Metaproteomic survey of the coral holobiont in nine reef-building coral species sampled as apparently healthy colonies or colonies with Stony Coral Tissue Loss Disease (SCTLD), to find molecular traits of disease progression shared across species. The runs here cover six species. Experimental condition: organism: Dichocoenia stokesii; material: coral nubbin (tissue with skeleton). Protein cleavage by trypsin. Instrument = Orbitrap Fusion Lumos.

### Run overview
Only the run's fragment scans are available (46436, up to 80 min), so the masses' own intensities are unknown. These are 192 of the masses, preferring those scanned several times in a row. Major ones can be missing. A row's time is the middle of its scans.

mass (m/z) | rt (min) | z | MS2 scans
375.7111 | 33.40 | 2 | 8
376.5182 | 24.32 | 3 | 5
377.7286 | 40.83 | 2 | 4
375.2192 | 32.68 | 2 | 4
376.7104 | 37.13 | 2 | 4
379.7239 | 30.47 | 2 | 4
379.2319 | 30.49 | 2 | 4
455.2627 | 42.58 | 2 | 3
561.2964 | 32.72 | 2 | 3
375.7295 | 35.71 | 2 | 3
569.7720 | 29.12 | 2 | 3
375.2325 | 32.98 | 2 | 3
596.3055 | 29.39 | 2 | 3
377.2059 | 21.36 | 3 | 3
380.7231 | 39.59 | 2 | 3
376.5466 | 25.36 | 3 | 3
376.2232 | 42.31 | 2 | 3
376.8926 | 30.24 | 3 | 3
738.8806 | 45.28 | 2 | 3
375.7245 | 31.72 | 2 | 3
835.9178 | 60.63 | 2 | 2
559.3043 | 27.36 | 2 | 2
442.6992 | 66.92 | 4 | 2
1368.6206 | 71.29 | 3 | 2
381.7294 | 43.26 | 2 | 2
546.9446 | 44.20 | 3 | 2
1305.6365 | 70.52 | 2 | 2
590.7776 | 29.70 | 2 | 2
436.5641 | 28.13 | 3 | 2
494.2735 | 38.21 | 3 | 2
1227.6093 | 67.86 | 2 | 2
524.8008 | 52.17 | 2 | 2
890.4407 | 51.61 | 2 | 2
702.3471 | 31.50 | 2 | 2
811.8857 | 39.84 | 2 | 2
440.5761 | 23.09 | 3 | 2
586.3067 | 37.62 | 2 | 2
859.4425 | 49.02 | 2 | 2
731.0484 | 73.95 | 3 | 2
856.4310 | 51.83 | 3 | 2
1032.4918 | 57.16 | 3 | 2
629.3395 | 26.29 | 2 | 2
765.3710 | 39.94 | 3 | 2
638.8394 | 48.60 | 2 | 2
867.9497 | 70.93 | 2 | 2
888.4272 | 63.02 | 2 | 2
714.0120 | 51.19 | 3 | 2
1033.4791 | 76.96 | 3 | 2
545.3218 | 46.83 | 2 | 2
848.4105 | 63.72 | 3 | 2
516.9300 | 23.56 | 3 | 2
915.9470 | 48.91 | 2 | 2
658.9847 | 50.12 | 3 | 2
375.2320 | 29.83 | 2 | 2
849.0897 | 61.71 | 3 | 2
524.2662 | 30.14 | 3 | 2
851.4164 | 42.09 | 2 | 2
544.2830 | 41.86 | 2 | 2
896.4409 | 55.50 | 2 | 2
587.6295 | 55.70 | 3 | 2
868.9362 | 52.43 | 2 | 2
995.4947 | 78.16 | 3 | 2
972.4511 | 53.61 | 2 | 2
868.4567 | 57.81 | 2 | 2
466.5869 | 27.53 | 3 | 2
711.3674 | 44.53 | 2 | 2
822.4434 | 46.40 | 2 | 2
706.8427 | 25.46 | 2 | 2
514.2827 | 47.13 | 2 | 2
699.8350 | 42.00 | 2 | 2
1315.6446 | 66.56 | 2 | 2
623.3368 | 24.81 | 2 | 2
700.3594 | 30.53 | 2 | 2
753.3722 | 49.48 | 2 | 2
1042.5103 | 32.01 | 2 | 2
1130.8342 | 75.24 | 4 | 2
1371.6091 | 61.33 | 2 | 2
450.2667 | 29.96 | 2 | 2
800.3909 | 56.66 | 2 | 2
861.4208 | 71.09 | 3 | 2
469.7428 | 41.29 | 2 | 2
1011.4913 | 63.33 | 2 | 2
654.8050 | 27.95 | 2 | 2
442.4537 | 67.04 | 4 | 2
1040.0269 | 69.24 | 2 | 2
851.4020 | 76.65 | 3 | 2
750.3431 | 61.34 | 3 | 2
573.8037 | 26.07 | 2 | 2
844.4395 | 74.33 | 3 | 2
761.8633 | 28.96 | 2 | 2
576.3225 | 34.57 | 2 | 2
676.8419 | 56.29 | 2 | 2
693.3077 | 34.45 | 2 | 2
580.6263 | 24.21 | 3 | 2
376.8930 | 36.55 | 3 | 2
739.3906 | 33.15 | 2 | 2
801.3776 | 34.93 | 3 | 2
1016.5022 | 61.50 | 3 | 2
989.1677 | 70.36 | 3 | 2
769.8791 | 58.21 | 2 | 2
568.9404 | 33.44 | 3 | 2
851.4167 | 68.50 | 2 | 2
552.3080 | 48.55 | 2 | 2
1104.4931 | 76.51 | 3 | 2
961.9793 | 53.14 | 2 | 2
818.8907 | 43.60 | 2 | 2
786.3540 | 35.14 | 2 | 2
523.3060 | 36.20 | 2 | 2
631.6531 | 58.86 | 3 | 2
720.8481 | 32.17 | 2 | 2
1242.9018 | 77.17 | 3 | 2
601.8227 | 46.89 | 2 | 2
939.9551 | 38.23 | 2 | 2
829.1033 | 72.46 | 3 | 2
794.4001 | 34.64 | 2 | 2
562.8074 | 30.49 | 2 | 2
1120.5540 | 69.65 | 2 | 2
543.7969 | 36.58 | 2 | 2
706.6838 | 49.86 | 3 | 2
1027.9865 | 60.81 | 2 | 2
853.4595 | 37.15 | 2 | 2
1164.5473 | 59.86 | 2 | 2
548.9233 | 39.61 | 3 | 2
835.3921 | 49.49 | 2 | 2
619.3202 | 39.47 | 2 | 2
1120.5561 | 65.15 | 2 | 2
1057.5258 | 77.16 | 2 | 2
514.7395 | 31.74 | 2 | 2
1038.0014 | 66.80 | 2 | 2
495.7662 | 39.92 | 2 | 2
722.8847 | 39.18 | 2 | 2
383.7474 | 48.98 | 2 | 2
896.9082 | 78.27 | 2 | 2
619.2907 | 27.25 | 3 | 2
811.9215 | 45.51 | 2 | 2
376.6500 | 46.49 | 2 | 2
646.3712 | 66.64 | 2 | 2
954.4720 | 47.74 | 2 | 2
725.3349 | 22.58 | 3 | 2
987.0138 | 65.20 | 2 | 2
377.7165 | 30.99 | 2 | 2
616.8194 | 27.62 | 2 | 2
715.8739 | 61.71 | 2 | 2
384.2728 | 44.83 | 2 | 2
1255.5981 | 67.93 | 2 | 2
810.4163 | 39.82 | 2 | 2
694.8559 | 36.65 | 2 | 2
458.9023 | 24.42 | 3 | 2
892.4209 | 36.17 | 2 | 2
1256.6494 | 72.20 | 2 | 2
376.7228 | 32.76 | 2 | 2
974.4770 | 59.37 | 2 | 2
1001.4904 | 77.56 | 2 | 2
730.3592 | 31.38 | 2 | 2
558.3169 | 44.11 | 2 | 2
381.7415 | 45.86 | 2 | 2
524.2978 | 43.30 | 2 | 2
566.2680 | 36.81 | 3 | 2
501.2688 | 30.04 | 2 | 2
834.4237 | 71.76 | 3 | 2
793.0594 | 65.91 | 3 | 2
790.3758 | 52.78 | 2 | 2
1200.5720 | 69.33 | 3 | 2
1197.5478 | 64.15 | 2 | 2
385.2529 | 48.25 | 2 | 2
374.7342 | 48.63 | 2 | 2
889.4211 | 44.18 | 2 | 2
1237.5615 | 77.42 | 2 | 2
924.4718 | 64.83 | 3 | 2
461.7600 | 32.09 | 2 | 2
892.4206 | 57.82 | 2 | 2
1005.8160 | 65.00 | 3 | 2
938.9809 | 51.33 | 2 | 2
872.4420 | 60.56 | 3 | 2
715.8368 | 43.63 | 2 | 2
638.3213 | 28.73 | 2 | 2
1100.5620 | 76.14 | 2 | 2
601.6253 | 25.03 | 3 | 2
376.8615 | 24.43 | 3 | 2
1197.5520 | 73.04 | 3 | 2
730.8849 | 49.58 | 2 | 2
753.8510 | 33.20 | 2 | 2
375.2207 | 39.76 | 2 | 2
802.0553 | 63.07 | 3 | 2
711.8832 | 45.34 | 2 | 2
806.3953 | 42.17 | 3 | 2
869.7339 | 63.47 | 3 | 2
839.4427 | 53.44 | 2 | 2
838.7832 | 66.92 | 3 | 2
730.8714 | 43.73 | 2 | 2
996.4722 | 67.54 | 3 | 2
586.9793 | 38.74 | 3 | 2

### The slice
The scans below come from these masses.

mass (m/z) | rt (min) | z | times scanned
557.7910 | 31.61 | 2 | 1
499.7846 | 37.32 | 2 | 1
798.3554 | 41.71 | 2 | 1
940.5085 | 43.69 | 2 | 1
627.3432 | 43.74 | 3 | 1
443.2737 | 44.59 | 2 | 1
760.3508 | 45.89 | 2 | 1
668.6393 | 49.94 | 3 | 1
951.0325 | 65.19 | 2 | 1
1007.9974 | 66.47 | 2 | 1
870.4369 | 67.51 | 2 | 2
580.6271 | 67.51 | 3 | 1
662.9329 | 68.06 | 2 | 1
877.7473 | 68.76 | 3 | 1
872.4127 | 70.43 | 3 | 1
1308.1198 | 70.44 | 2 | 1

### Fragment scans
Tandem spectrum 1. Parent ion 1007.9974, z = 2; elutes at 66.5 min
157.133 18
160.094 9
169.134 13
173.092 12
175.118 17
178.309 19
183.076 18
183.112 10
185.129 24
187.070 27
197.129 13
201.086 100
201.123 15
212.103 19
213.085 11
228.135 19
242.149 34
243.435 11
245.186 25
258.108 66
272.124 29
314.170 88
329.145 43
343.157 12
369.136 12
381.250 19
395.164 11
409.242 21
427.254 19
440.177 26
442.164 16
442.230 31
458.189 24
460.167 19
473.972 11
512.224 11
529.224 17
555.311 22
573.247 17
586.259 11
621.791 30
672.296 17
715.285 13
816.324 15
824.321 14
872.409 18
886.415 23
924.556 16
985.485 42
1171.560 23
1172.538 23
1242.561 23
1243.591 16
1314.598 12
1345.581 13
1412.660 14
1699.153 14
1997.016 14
Candidate: EAIIQSEDVGEAAEGAEALI
Est. probability: 90%
Peak annotations:
m/z 173.092: a2
m/z 183.076: b2-H2O
m/z 201.086: b2
m/z 245.186: y2
m/z 258.108: internal GEA
m/z 272.124: internal DVG
m/z 314.170: b3
m/z 329.145: internal GEAA
m/z 409.242: b4-H2O
m/z 427.254: b4
m/z 460.167: internal QSED
m/z 555.311: b5
m/z 886.415: b8
m/z 985.485: b9

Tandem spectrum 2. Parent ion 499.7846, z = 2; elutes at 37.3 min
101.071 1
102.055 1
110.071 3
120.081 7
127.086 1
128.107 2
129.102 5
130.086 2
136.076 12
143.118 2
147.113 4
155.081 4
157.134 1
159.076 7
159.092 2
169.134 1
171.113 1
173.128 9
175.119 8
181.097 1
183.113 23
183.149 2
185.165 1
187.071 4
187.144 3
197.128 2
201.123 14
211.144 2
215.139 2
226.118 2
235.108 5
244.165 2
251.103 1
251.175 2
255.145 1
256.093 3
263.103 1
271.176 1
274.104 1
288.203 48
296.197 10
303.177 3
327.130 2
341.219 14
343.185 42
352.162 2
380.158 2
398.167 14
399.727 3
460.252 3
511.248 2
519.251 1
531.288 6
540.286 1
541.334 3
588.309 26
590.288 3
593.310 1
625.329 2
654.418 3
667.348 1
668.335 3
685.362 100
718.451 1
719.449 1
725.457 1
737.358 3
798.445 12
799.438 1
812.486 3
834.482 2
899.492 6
Candidate: VTLPGAGDIR
Est. probability: 99%
Peak annotations:
m/z 127.086: internal PG-CO
m/z 155.081: internal PG
m/z 173.128: a2
m/z 175.119: y1
m/z 183.113: b2-H2O
m/z 183.149: internal LP-CO
m/z 187.144: internal TL-CO
m/z 197.128: internal TL-H2O
m/z 201.123: b2
m/z 211.144: internal LP
m/z 215.139: internal TL
m/z 226.118: internal PGA
m/z 271.176: y2-NH3
m/z 288.203: y2
m/z 296.197: b3-H2O
m/z 343.185: y7^2
m/z 398.167: internal PGAGD
m/z 399.727: y8^2
m/z 460.252: y4
m/z 511.248: internal PGAGDI
m/z 531.288: y5
m/z 588.309: y6
m/z 667.348: y7-H2O
m/z 668.335: y7-NH3
m/z 685.362: y7
m/z 798.445: y8
m/z 899.492: y9

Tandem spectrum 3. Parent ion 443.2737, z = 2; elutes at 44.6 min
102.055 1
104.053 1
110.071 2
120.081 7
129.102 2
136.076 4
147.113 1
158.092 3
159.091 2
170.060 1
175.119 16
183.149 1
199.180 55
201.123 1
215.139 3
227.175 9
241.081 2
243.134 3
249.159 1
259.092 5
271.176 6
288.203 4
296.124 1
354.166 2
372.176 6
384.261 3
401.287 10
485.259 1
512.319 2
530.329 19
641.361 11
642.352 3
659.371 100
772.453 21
Candidate: LLEELLR
Est. probability: 15%
Close rivals: ILEEIIR (confidence 15%); LLEELIR (confidence 15%); ILEELLR (confidence 15%)
I/L variants: identical fragment masses.
Peak annotations for the first candidate:
m/z 102.055: imm(E)
m/z 158.092: y1-NH3
m/z 175.119: y1
m/z 199.180: a2
m/z 215.139: internal LE-CO
m/z 227.175: b2
m/z 241.081: internal EE-H2O
m/z 243.134: internal LE
m/z 259.092: internal EE
m/z 271.176: y2-NH3
m/z 288.203: y2
m/z 354.166: internal LEE-H2O
m/z 372.176: internal LEE
m/z 384.261: y3-NH3
m/z 401.287: y3
m/z 485.259: b4
m/z 512.319: y4-H2O
m/z 530.329: y4
m/z 641.361: y5-H2O
m/z 659.371: y5
m/z 772.453: y6

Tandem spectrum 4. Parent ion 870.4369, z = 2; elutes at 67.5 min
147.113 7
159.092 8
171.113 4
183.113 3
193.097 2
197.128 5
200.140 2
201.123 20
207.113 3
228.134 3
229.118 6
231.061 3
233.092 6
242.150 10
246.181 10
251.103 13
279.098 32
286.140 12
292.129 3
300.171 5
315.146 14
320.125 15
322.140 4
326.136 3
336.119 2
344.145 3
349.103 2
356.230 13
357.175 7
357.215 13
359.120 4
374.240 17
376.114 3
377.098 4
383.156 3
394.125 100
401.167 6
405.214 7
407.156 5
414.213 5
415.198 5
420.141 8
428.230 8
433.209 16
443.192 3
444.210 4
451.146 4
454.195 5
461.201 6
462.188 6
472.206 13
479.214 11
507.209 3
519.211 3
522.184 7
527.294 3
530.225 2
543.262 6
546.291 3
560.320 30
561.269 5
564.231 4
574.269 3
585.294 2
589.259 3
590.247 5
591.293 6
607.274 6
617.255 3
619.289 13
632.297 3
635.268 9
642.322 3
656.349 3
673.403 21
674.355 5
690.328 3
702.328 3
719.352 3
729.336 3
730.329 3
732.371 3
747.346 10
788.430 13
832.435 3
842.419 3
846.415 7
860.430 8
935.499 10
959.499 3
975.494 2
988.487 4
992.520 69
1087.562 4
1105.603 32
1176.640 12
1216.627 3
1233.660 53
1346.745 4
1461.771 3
Candidate: YDDIGALGFDLWQVK
Est. probability: 85%
Close rivals: YDDIGAIGFDLWQVK (confidence 15%)
I/L variants: identical fragment masses.
Peak annotations for the first candidate:
m/z 147.113: y1
m/z 159.092: imm(W)
m/z 171.113: internal IG
m/z 200.140: internal QV-CO
m/z 201.123: internal DI-CO
m/z 228.134: internal QV
m/z 229.118: internal DI
m/z 231.061: internal DD
m/z 242.150: internal IGA
m/z 246.181: y2
m/z 251.103: a2
m/z 279.098: b2
m/z 286.140: internal DIG
m/z 300.171: internal LW
m/z 315.146: internal WQ
m/z 320.125: internal GFD
m/z 344.145: internal DDI
m/z 356.230: y3-H2O
m/z 357.175: internal DIGA
m/z 357.215: y3-NH3
m/z 374.240: y3
m/z 376.114: b3-H2O
m/z 394.125: b3
m/z 401.167: internal DDIG
m/z 414.213: internal WQV
m/z 415.198: internal DLW
m/z 428.230: internal LWQ
m/z 433.209: internal LGFD
m/z 479.214: a4
m/z 507.209: b4
m/z 527.294: internal LWQV
m/z 560.320: y4
m/z 564.231: b5
m/z 607.274: a6
m/z 617.255: b6-H2O
m/z 635.268: b6
m/z 673.403: y5
m/z 788.430: y6
m/z 935.499: y7
m/z 975.494: y8-NH3
m/z 992.520: y8
m/z 1105.603: y9
m/z 1176.640: y10
m/z 1216.627: y11-NH3
m/z 1233.660: y11
m/z 1346.745: y12
m/z 1461.771: y13

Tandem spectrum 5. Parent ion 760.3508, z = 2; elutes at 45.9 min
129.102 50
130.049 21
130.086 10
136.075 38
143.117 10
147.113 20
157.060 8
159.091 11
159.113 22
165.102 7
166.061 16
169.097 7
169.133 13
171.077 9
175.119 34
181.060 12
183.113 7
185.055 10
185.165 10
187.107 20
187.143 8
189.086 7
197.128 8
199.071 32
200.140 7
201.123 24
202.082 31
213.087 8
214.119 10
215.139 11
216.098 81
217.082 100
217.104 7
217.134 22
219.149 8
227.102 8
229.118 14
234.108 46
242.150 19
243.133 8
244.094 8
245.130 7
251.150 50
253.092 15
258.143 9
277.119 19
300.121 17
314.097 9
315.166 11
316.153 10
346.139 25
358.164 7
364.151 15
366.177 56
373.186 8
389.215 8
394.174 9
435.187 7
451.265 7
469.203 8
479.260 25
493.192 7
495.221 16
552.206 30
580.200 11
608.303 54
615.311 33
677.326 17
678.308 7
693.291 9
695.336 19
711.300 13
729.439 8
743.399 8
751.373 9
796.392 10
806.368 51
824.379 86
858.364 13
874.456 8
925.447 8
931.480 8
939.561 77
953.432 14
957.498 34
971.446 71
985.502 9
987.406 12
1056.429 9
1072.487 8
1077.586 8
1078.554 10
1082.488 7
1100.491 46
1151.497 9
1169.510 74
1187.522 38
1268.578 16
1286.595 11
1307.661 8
Candidate: no confident match

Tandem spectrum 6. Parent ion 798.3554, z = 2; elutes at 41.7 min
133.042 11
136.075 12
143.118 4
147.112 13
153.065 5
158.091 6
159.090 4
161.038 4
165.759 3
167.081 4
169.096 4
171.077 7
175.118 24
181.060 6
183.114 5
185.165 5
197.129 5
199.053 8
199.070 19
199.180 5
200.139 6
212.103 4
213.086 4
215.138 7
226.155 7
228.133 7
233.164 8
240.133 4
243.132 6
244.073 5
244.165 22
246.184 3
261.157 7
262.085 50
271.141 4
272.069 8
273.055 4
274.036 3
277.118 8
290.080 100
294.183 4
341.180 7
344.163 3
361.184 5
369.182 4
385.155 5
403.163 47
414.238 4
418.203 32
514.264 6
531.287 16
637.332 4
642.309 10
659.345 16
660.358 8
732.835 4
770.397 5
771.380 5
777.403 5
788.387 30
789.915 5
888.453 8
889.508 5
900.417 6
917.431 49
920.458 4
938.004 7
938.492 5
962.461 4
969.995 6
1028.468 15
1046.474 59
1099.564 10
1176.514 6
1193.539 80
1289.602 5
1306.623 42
Candidate: C(cam)ELFEEEQIGGER
Est. probability: 99%
Peak annotations:
m/z 133.042: a1
m/z 158.091: y1-NH3
m/z 175.118: y1
m/z 215.138: internal EL-CO
m/z 228.133: internal IGG
m/z 233.164: internal LF-CO
m/z 243.132: internal EL
m/z 261.157: internal LF
m/z 262.085: a2
m/z 272.069: b2-H2O
m/z 277.118: internal FE
m/z 290.080: b2
m/z 361.184: y3
m/z 385.155: b3-H2O
m/z 403.163: b3
m/z 418.203: y4
m/z 514.264: y5-NH3
m/z 531.287: y5
m/z 659.345: y6
m/z 788.387: y7
m/z 917.431: y8
m/z 1028.468: y9-H2O
m/z 1046.474: y9
m/z 1176.514: y10-NH3
m/z 1193.539: y10
m/z 1289.602: y11-NH3
m/z 1306.623: y11

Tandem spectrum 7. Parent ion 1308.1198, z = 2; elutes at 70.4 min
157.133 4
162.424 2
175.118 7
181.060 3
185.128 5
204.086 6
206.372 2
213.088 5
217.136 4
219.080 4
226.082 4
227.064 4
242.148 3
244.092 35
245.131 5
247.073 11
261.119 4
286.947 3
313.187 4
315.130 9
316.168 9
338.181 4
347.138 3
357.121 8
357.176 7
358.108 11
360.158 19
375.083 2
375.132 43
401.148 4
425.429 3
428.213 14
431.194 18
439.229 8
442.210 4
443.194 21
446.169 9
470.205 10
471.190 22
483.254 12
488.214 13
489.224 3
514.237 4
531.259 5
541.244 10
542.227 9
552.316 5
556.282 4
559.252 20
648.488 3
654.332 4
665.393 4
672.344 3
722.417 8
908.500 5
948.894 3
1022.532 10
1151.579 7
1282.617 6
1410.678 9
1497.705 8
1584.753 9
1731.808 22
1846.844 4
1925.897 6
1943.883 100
Candidate: QDMIAIPDFSSGAMENWGLITYR
Est. probability: 99%
Peak annotations:
m/z 157.133: internal IA-CO
m/z 175.118: y1
m/z 185.128: internal IA
m/z 213.088: internal PD
m/z 217.136: internal MI-CO
m/z 219.080: internal DM-CO
m/z 226.082: b2-H2O
m/z 227.064: b2-NH3
m/z 244.092: b2
m/z 245.131: internal MI
m/z 247.073: internal DM
m/z 316.168: internal MIA
m/z 338.181: y2
m/z 347.138: a3
m/z 357.121: b3-H2O
m/z 358.108: b3-NH3
m/z 360.158: internal DMI
m/z 375.132: b3
m/z 431.194: internal DMIA
m/z 439.229: y3
m/z 446.169: internal AMEN
m/z 470.205: b4-H2O
m/z 471.190: b4-NH3
m/z 488.214: b4
m/z 531.259: a5
m/z 541.244: b5-H2O
m/z 542.227: b5-NH3
m/z 552.316: y4
m/z 559.252: b5
m/z 654.332: b6-H2O
m/z 665.393: y5
m/z 672.344: b6
m/z 722.417: y6
m/z 908.500: y7
m/z 1022.532: y8
m/z 1151.579: y9
m/z 1282.617: y10
m/z 1410.678: y12
m/z 1497.705: y13
m/z 1584.753: y14
m/z 1731.808: y15
m/z 1846.844: y16
m/z 1925.897: y17-H2O
m/z 1943.883: y17

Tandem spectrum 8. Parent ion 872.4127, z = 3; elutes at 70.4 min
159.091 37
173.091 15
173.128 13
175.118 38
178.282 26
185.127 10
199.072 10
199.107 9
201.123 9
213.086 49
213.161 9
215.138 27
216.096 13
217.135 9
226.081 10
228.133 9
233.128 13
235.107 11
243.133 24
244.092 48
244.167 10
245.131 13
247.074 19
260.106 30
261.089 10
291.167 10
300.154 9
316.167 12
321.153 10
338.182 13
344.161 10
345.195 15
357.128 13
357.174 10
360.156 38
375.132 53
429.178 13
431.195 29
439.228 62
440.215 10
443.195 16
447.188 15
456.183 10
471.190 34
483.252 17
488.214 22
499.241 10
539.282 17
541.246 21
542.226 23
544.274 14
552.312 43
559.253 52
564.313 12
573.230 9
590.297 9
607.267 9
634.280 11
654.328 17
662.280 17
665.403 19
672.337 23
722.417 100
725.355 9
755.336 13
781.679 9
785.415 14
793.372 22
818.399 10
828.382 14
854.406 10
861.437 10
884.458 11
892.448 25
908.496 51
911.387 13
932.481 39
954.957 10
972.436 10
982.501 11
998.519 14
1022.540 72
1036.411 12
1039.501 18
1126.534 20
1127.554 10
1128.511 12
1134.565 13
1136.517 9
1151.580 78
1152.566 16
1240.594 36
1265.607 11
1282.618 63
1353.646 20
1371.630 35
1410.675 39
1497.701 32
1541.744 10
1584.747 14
The same neutral mass as scan 7, at another charge and at about the same time. The peaks in common include that scan's y6, y7, y8, y9, y10, y12, y13 and y14.
Candidate: QDMIAIPDFSSGAMENWGLITYR
Est. probability: 99%
Peak annotations:
m/z 159.091: imm(W)
m/z 175.118: y1
m/z 185.127: internal IA
m/z 213.086: internal PD
m/z 215.138: internal IT
m/z 216.096: a2
m/z 217.135: internal MI-CO
m/z 226.081: b2-H2O
m/z 235.107: internal FS
m/z 244.092: b2
m/z 245.131: internal MI
m/z 247.074: internal DM
m/z 260.106: internal GAM
m/z 261.089: internal ME
m/z 316.167: internal MIA
m/z 321.153: y2-NH3
m/z 338.182: y2
m/z 360.156: internal DMI
m/z 375.132: b3
m/z 431.195: internal DMIA
m/z 439.228: y3
m/z 447.188: internal PDFS
m/z 471.190: b4-NH3
m/z 488.214: b4
m/z 541.246: b5-H2O
m/z 542.226: b5-NH3
m/z 552.312: y4
m/z 559.253: b5
m/z 654.328: b6-H2O
m/z 665.403: y5
m/z 672.337: b6
m/z 722.417: y6
m/z 908.496: y7
m/z 1022.540: y8
m/z 1134.565: y9-NH3
m/z 1151.580: y9
m/z 1265.607: y10-NH3
m/z 1282.618: y10
m/z 1353.646: y11
m/z 1410.675: y12
m/z 1497.701: y13
m/z 1584.747: y14

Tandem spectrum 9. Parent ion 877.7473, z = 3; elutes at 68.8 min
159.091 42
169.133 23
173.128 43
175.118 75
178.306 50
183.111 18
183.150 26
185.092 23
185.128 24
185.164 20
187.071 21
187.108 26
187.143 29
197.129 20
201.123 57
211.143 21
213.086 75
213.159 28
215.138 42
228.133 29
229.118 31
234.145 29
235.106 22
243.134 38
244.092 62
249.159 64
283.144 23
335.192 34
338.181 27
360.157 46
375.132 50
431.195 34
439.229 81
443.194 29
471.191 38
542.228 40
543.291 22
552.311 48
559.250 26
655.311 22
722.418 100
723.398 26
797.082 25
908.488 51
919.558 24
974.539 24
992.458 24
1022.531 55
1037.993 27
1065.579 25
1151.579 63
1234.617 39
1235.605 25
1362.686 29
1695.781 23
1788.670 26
Compared with scan 7, the neutral mass is about 16.00 Da heavier. Recurring here: scan 7's y1, y2, y3, y4, y6, y7, y8 and y9.
Candidate: QDMIAIPDFSSGAM(ox)ENWGLITYR
Est. probability: 99%
Peak annotations:
m/z 159.091: imm(W)
m/z 175.118: y1
m/z 244.092: b2
m/z 338.181: y2
m/z 360.157: internal DMI
m/z 375.132: b3
m/z 431.195: internal DMIA
m/z 439.229: y3
m/z 471.191: b4-NH3
m/z 542.228: b5-NH3
m/z 552.311: y4
m/z 559.250: b5
m/z 655.311: b6-NH3
m/z 722.418: y6
m/z 908.488: y7
m/z 1022.531: y8
m/z 1151.579: y9
m/z 1234.617: y10-CH4SO

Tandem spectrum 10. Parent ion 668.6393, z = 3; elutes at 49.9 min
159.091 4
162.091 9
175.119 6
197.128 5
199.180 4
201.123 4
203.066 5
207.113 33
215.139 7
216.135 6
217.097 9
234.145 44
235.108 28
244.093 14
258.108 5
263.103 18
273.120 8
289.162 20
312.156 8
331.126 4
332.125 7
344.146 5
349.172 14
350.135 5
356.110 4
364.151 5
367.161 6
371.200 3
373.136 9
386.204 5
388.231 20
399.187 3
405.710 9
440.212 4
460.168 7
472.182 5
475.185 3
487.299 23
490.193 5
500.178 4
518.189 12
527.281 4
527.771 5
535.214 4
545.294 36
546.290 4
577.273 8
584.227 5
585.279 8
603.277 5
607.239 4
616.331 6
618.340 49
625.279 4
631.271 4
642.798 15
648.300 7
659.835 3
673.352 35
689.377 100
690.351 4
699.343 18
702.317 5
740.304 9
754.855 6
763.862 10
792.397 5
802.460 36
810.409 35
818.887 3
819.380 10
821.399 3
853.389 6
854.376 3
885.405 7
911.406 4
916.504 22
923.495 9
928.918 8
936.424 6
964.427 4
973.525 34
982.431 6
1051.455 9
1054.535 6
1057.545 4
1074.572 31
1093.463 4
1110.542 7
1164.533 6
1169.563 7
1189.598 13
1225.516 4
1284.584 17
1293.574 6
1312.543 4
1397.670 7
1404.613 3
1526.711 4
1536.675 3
Candidate: FSDQEIDDMLHGAPVDSK
Est. probability: 99%
Peak annotations:
m/z 207.113: a2
m/z 216.135: y2-H2O
m/z 217.097: b2-H2O
m/z 234.145: y2
m/z 235.108: b2
m/z 312.156: internal PVD
m/z 331.126: internal SDQ
m/z 332.125: b3-H2O
m/z 344.146: internal IDD
m/z 349.172: y3
m/z 350.135: b3
m/z 373.136: internal DQE
m/z 399.187: internal PVDS
m/z 405.710: y8^2
m/z 460.168: internal SDQE
m/z 475.185: internal IDDM
m/z 527.281: y5-H2O
m/z 527.771: y10^2
m/z 545.294: y5
m/z 585.279: y11^2
m/z 607.239: b5
m/z 616.331: y6
m/z 642.798: y12^2
m/z 673.352: y7
m/z 699.343: y13^2
m/z 754.855: y14-H2O^2
m/z 763.862: y14^2
m/z 792.397: y8-H2O
m/z 810.409: y8
m/z 818.887: y15-H2O^2
m/z 885.405: y16^2
m/z 923.495: y9
m/z 928.918: y17^2
m/z 1054.535: y10
m/z 1169.563: y11
m/z 1284.584: y12
m/z 1397.670: y13
m/z 1526.711: y14
Further peaks fit a co-eluting peptide: FDTGNLAMVVGGR/2 at m/z 668.84, with y1 175.119, b2 263.103, y3 289.162, b3 364.151, y4 388.231, y5 487.299, b5 535.214, y6 618.340, b6 648.300, y7 689.377, y8 802.460, y9 916.504, y10 973.525, y11 1074.572, y12 1189.598

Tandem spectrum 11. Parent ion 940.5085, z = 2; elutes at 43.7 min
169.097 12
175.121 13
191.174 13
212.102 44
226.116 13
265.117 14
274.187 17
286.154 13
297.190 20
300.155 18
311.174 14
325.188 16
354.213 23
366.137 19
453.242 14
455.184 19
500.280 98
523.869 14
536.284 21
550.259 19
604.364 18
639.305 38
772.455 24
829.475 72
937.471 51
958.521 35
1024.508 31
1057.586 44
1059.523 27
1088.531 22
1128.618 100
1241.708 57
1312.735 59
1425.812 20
Candidate: DAGPGGLAIAVEGPAKSEIK
Est. probability: 90%
Peak annotations:
m/z 169.097: internal PA
m/z 212.102: internal GPG
m/z 226.116: internal AGP
m/z 297.190: internal PAK
m/z 300.155: internal AVE
m/z 325.188: internal PGGL
m/z 354.213: internal GPAK
m/z 455.184: b6
m/z 550.259: b7-H2O
m/z 604.364: y5
m/z 639.305: b8
m/z 772.455: y7
m/z 829.475: y8
m/z 958.521: y9
m/z 1057.586: y10
m/z 1128.618: y11
m/z 1241.708: y12
m/z 1312.735: y13
m/z 1425.812: y14

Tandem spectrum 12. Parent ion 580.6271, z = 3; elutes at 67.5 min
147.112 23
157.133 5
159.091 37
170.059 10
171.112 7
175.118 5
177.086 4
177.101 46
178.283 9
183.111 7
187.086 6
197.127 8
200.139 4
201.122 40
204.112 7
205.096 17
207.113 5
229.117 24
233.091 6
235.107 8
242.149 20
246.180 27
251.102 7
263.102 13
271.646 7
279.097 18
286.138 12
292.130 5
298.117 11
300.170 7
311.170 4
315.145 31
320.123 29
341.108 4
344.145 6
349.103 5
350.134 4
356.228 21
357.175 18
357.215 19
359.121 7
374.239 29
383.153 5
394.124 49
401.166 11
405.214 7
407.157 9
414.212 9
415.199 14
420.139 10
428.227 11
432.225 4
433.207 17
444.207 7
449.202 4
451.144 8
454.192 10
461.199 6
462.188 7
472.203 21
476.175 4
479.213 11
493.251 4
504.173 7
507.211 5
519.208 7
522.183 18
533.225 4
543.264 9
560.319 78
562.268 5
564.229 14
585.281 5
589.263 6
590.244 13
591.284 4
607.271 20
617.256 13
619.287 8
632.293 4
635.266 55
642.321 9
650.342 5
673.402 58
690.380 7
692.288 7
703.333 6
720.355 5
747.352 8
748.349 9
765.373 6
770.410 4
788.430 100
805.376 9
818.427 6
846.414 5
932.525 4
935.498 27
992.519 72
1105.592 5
The same neutral mass as scan 4, in a different charge state and at about the same time. Recurring here: that scan's y1, y2, y3, y4, y5, y6, y7 and y8.
Candidate: YDDIGALGFDLWQVK
Est. probability: 85%
Close rivals: YDDIGAIGFDLWQVK (confidence 15%)
I/L variants: identical fragment masses.
Peak annotations for the first candidate:
m/z 147.112: y1
m/z 159.091: imm(W)
m/z 171.112: internal IG
m/z 177.101: internal GF-CO
m/z 201.122: internal DI-CO
m/z 205.096: internal GF
m/z 229.117: internal DI
m/z 235.107: internal FD-CO
m/z 242.149: internal IGA
m/z 246.180: y2
m/z 251.102: a2
m/z 263.102: internal FD
m/z 279.097: b2
m/z 286.138: internal DIG
m/z 300.170: internal LW
m/z 315.145: internal WQ
m/z 320.123: internal GFD
m/z 344.145: internal DDI
m/z 356.228: y3-H2O
m/z 357.175: internal DIGA
m/z 357.215: y3-NH3
m/z 374.239: y3
m/z 394.124: b3
m/z 401.166: internal DDIG
m/z 414.212: internal WQV
m/z 415.199: internal DLW
m/z 428.227: internal LWQ
m/z 433.207: internal LGFD
m/z 479.213: a4
m/z 507.211: b4
m/z 560.319: y4
m/z 562.268: internal FDLW
m/z 564.229: b5
m/z 607.271: a6
m/z 617.256: b6-H2O
m/z 635.266: b6
m/z 673.402: y5
m/z 720.355: a7
m/z 748.349: b7
m/z 788.430: y6
m/z 805.376: b8
m/z 935.498: y7
m/z 992.519: y8

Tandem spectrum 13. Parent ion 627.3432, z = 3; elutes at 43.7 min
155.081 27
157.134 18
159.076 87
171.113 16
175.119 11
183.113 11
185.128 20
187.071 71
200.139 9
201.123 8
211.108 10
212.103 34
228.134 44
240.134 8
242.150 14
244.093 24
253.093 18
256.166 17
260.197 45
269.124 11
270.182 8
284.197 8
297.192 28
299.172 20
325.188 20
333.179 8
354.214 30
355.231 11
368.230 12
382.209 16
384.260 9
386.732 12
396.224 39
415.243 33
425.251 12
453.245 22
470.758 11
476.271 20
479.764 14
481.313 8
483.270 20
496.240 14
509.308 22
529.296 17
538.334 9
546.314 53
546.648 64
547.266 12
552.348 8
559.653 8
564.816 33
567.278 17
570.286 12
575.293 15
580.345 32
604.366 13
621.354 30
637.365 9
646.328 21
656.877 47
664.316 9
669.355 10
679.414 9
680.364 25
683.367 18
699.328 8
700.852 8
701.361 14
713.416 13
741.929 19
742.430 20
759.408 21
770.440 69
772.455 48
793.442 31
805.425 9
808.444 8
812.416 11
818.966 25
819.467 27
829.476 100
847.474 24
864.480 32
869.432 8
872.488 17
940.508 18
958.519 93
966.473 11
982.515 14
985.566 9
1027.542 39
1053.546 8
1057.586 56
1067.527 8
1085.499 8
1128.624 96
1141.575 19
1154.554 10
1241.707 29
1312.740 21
The same neutral mass as scan 11, at another charge and at about the same time. Recurring here: scan 11's y5, y7, y8, y9, y10, y11, y12 and y13.
Candidate: DAGPGGLAIAVEGPAKSEIK
Est. probability: 99%
Peak annotations:
m/z 155.081: internal GP
m/z 157.134: internal LA-CO
m/z 159.076: a2
m/z 171.113: internal GL
m/z 185.128: internal LA
m/z 187.071: b2
m/z 200.139: internal AK
m/z 212.103: internal GPG
m/z 228.134: internal GGL
m/z 242.150: internal GLA
m/z 244.093: b3
m/z 256.166: internal AIA
m/z 260.197: y2
m/z 269.124: internal GPGG
m/z 284.197: internal IAV
m/z 297.192: internal PAK
m/z 299.172: internal GGLA
m/z 325.188: internal PGGL
m/z 354.214: internal GPAK
m/z 355.231: internal GLAI
m/z 386.732: y7^2
m/z 396.224: internal PGGLA
m/z 415.243: y8^2
m/z 470.758: y9-H2O^2
m/z 476.271: y4
m/z 479.764: y9^2
m/z 509.308: internal PGGLAI
m/z 529.296: y10^2
m/z 546.314: y17^3
m/z 546.648: y17^3 M+1
m/z 564.816: y11^2
m/z 604.366: y5
m/z 621.354: y12^2
m/z 656.877: y13^2
m/z 713.416: y14^2
m/z 741.929: y15^2
m/z 742.430: y15^2 M+1
m/z 770.440: y16^2
m/z 772.455: y7
m/z 805.425: b10-H2O
m/z 818.966: y17^2
m/z 819.467: y17^2 M+1
m/z 829.476: y8
m/z 847.474: y18^2
m/z 940.508: y9-H2O
m/z 958.519: y9
m/z 1057.586: y10
m/z 1128.624: y11
m/z 1241.707: y12
m/z 1312.740: y13

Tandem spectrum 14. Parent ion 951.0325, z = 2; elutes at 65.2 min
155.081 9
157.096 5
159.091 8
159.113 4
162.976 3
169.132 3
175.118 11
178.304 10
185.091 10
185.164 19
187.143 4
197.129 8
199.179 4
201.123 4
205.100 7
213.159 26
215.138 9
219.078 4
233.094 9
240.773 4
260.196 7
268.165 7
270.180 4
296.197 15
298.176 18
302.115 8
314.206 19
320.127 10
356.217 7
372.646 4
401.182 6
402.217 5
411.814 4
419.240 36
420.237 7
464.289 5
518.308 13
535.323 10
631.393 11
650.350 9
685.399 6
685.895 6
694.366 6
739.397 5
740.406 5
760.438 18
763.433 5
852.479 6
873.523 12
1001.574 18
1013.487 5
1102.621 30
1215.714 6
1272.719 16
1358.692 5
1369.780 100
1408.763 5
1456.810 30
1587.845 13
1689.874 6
Candidate: VLTMSPGLTQLEIVPFR
Est. probability: 99%
Peak annotations:
m/z 155.081: internal PG
m/z 157.096: internal SP-CO
m/z 169.132: internal VP-CO
m/z 175.118: y1
m/z 185.091: internal SP
m/z 185.164: a2
m/z 187.143: internal LT-CO
m/z 197.129: internal VP
m/z 205.100: internal TM-CO
m/z 213.159: b2
m/z 215.138: internal LT
m/z 219.078: internal MS
m/z 233.094: internal TM
m/z 268.165: internal PGL
m/z 296.197: b3-H2O
m/z 302.115: internal TMS-H2O
m/z 314.206: b3
m/z 320.127: internal TMS
m/z 356.217: internal LEI
m/z 402.217: y3-NH3
m/z 419.240: y3
m/z 518.308: y4
m/z 631.393: y5
m/z 685.399: y12^2
m/z 685.895: y12^2 M+1
m/z 760.438: y6
m/z 873.523: y7
m/z 1001.574: y8
m/z 1102.621: y9
m/z 1215.714: y10
m/z 1272.719: y11
m/z 1369.780: y12
m/z 1456.810: y13
m/z 1587.845: y14

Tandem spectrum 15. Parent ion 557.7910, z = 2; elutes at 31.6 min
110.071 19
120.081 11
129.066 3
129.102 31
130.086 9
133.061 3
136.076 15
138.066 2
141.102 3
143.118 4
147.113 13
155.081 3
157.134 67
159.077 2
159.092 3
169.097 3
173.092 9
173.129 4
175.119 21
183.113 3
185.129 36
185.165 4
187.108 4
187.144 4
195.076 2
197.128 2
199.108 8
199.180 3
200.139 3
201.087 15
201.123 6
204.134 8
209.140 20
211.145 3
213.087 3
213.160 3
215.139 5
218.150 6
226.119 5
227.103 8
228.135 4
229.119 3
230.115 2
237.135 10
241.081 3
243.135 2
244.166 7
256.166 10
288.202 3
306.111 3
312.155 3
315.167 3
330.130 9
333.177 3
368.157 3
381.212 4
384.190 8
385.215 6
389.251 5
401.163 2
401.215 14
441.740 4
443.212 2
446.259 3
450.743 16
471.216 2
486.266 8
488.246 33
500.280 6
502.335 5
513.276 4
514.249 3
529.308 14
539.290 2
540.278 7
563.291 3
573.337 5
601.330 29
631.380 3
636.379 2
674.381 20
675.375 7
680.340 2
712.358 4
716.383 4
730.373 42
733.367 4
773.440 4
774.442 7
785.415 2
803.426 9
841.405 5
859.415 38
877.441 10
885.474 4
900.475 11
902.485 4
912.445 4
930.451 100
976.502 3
Candidate: AIAEELSPER
Est. probability: 99%
Peak annotations:
m/z 157.134: a2
m/z 173.092: internal AE-CO
m/z 173.129: internal LS-CO
m/z 175.119: y1
m/z 183.113: internal LS-H2O
m/z 185.129: b2
m/z 199.108: internal PE-CO
m/z 201.087: internal AE
m/z 201.123: internal LS
m/z 215.139: internal EL-CO
m/z 227.103: internal PE
m/z 243.135: internal EL
m/z 256.166: b3
m/z 330.130: internal AEE
m/z 384.190: y3-NH3
m/z 401.215: y3
m/z 443.212: internal IAEE
m/z 471.216: y4-NH3
m/z 488.246: y4
m/z 514.249: b5
m/z 601.330: y5
m/z 712.358: y6-H2O
m/z 730.373: y6
m/z 841.405: y7-H2O
m/z 859.415: y7
m/z 912.445: y8-H2O
m/z 930.451: y8

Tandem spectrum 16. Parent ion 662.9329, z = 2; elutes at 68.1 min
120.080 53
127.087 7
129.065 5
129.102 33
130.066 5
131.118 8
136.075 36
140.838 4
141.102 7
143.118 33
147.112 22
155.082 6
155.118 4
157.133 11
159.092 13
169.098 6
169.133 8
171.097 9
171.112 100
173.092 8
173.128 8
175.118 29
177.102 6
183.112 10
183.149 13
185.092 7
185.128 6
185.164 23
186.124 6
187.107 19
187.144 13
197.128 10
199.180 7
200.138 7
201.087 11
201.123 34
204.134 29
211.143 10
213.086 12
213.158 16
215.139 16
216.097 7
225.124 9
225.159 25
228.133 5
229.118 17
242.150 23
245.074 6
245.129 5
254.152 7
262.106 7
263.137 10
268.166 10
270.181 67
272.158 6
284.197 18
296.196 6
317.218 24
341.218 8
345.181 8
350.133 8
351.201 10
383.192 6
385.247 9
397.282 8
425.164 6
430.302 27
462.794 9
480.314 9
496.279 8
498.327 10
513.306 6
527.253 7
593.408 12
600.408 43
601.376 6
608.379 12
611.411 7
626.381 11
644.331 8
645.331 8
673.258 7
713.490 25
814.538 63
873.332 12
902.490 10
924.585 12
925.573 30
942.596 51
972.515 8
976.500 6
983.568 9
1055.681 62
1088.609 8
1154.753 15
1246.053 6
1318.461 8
Candidate: VAVLQTLGLLLGK
Est. probability: 99%
Peak annotations:
m/z 129.102: y1-H2O
m/z 143.118: a2
m/z 147.112: y1
m/z 171.112: b2
m/z 185.164: internal VL-CO
m/z 186.124: y2-H2O
m/z 187.107: y2-NH3
m/z 187.144: internal TL-CO
m/z 197.128: internal TL-H2O
m/z 204.134: y2
m/z 213.158: internal VL
m/z 215.139: internal TL
m/z 242.150: internal LQ
m/z 254.152: internal TLG-H2O
m/z 270.181: b3
m/z 272.158: internal TLG
m/z 284.197: internal AVL
m/z 317.218: y3
m/z 341.218: internal VLQ
m/z 397.282: internal LGLL
m/z 430.302: y4
m/z 462.794: y9-H2O^2
m/z 600.408: y6
m/z 713.490: y7
m/z 814.538: y8
m/z 924.585: y9-H2O
m/z 925.573: y9-NH3
m/z 942.596: y9
m/z 1055.681: y10
m/z 1154.753: y11

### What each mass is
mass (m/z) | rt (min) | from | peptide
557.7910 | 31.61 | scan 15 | AIAEELSPER
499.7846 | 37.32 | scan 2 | VTLPGAGDIR
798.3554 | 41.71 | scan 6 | C(cam)ELFEEEQIGGER
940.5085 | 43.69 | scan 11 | DAGPGGLAIAVEGPAKSEIK
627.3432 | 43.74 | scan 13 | DAGPGGLAIAVEGPAKSEIK
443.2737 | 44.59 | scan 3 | LLEELLR (only a guess)
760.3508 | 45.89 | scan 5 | no label
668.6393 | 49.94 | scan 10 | FSDQEIDDMLHGAPVDSK
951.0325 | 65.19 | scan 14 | VLTMSPGLTQLEIVPFR
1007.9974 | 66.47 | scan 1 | EAIIQSEDVGEAAEGAEALI
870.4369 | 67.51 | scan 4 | YDDIGALGFDLWQVK
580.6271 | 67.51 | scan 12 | YDDIGALGFDLWQVK
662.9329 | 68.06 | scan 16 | VAVLQTLGLLLGK
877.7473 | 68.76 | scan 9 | QDMIAIPDFSSGAM(ox)ENWGLITYR
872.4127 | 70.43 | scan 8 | QDMIAIPDFSSGAMENWGLITYR
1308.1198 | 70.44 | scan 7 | QDMIAIPDFSSGAMENWGLITYR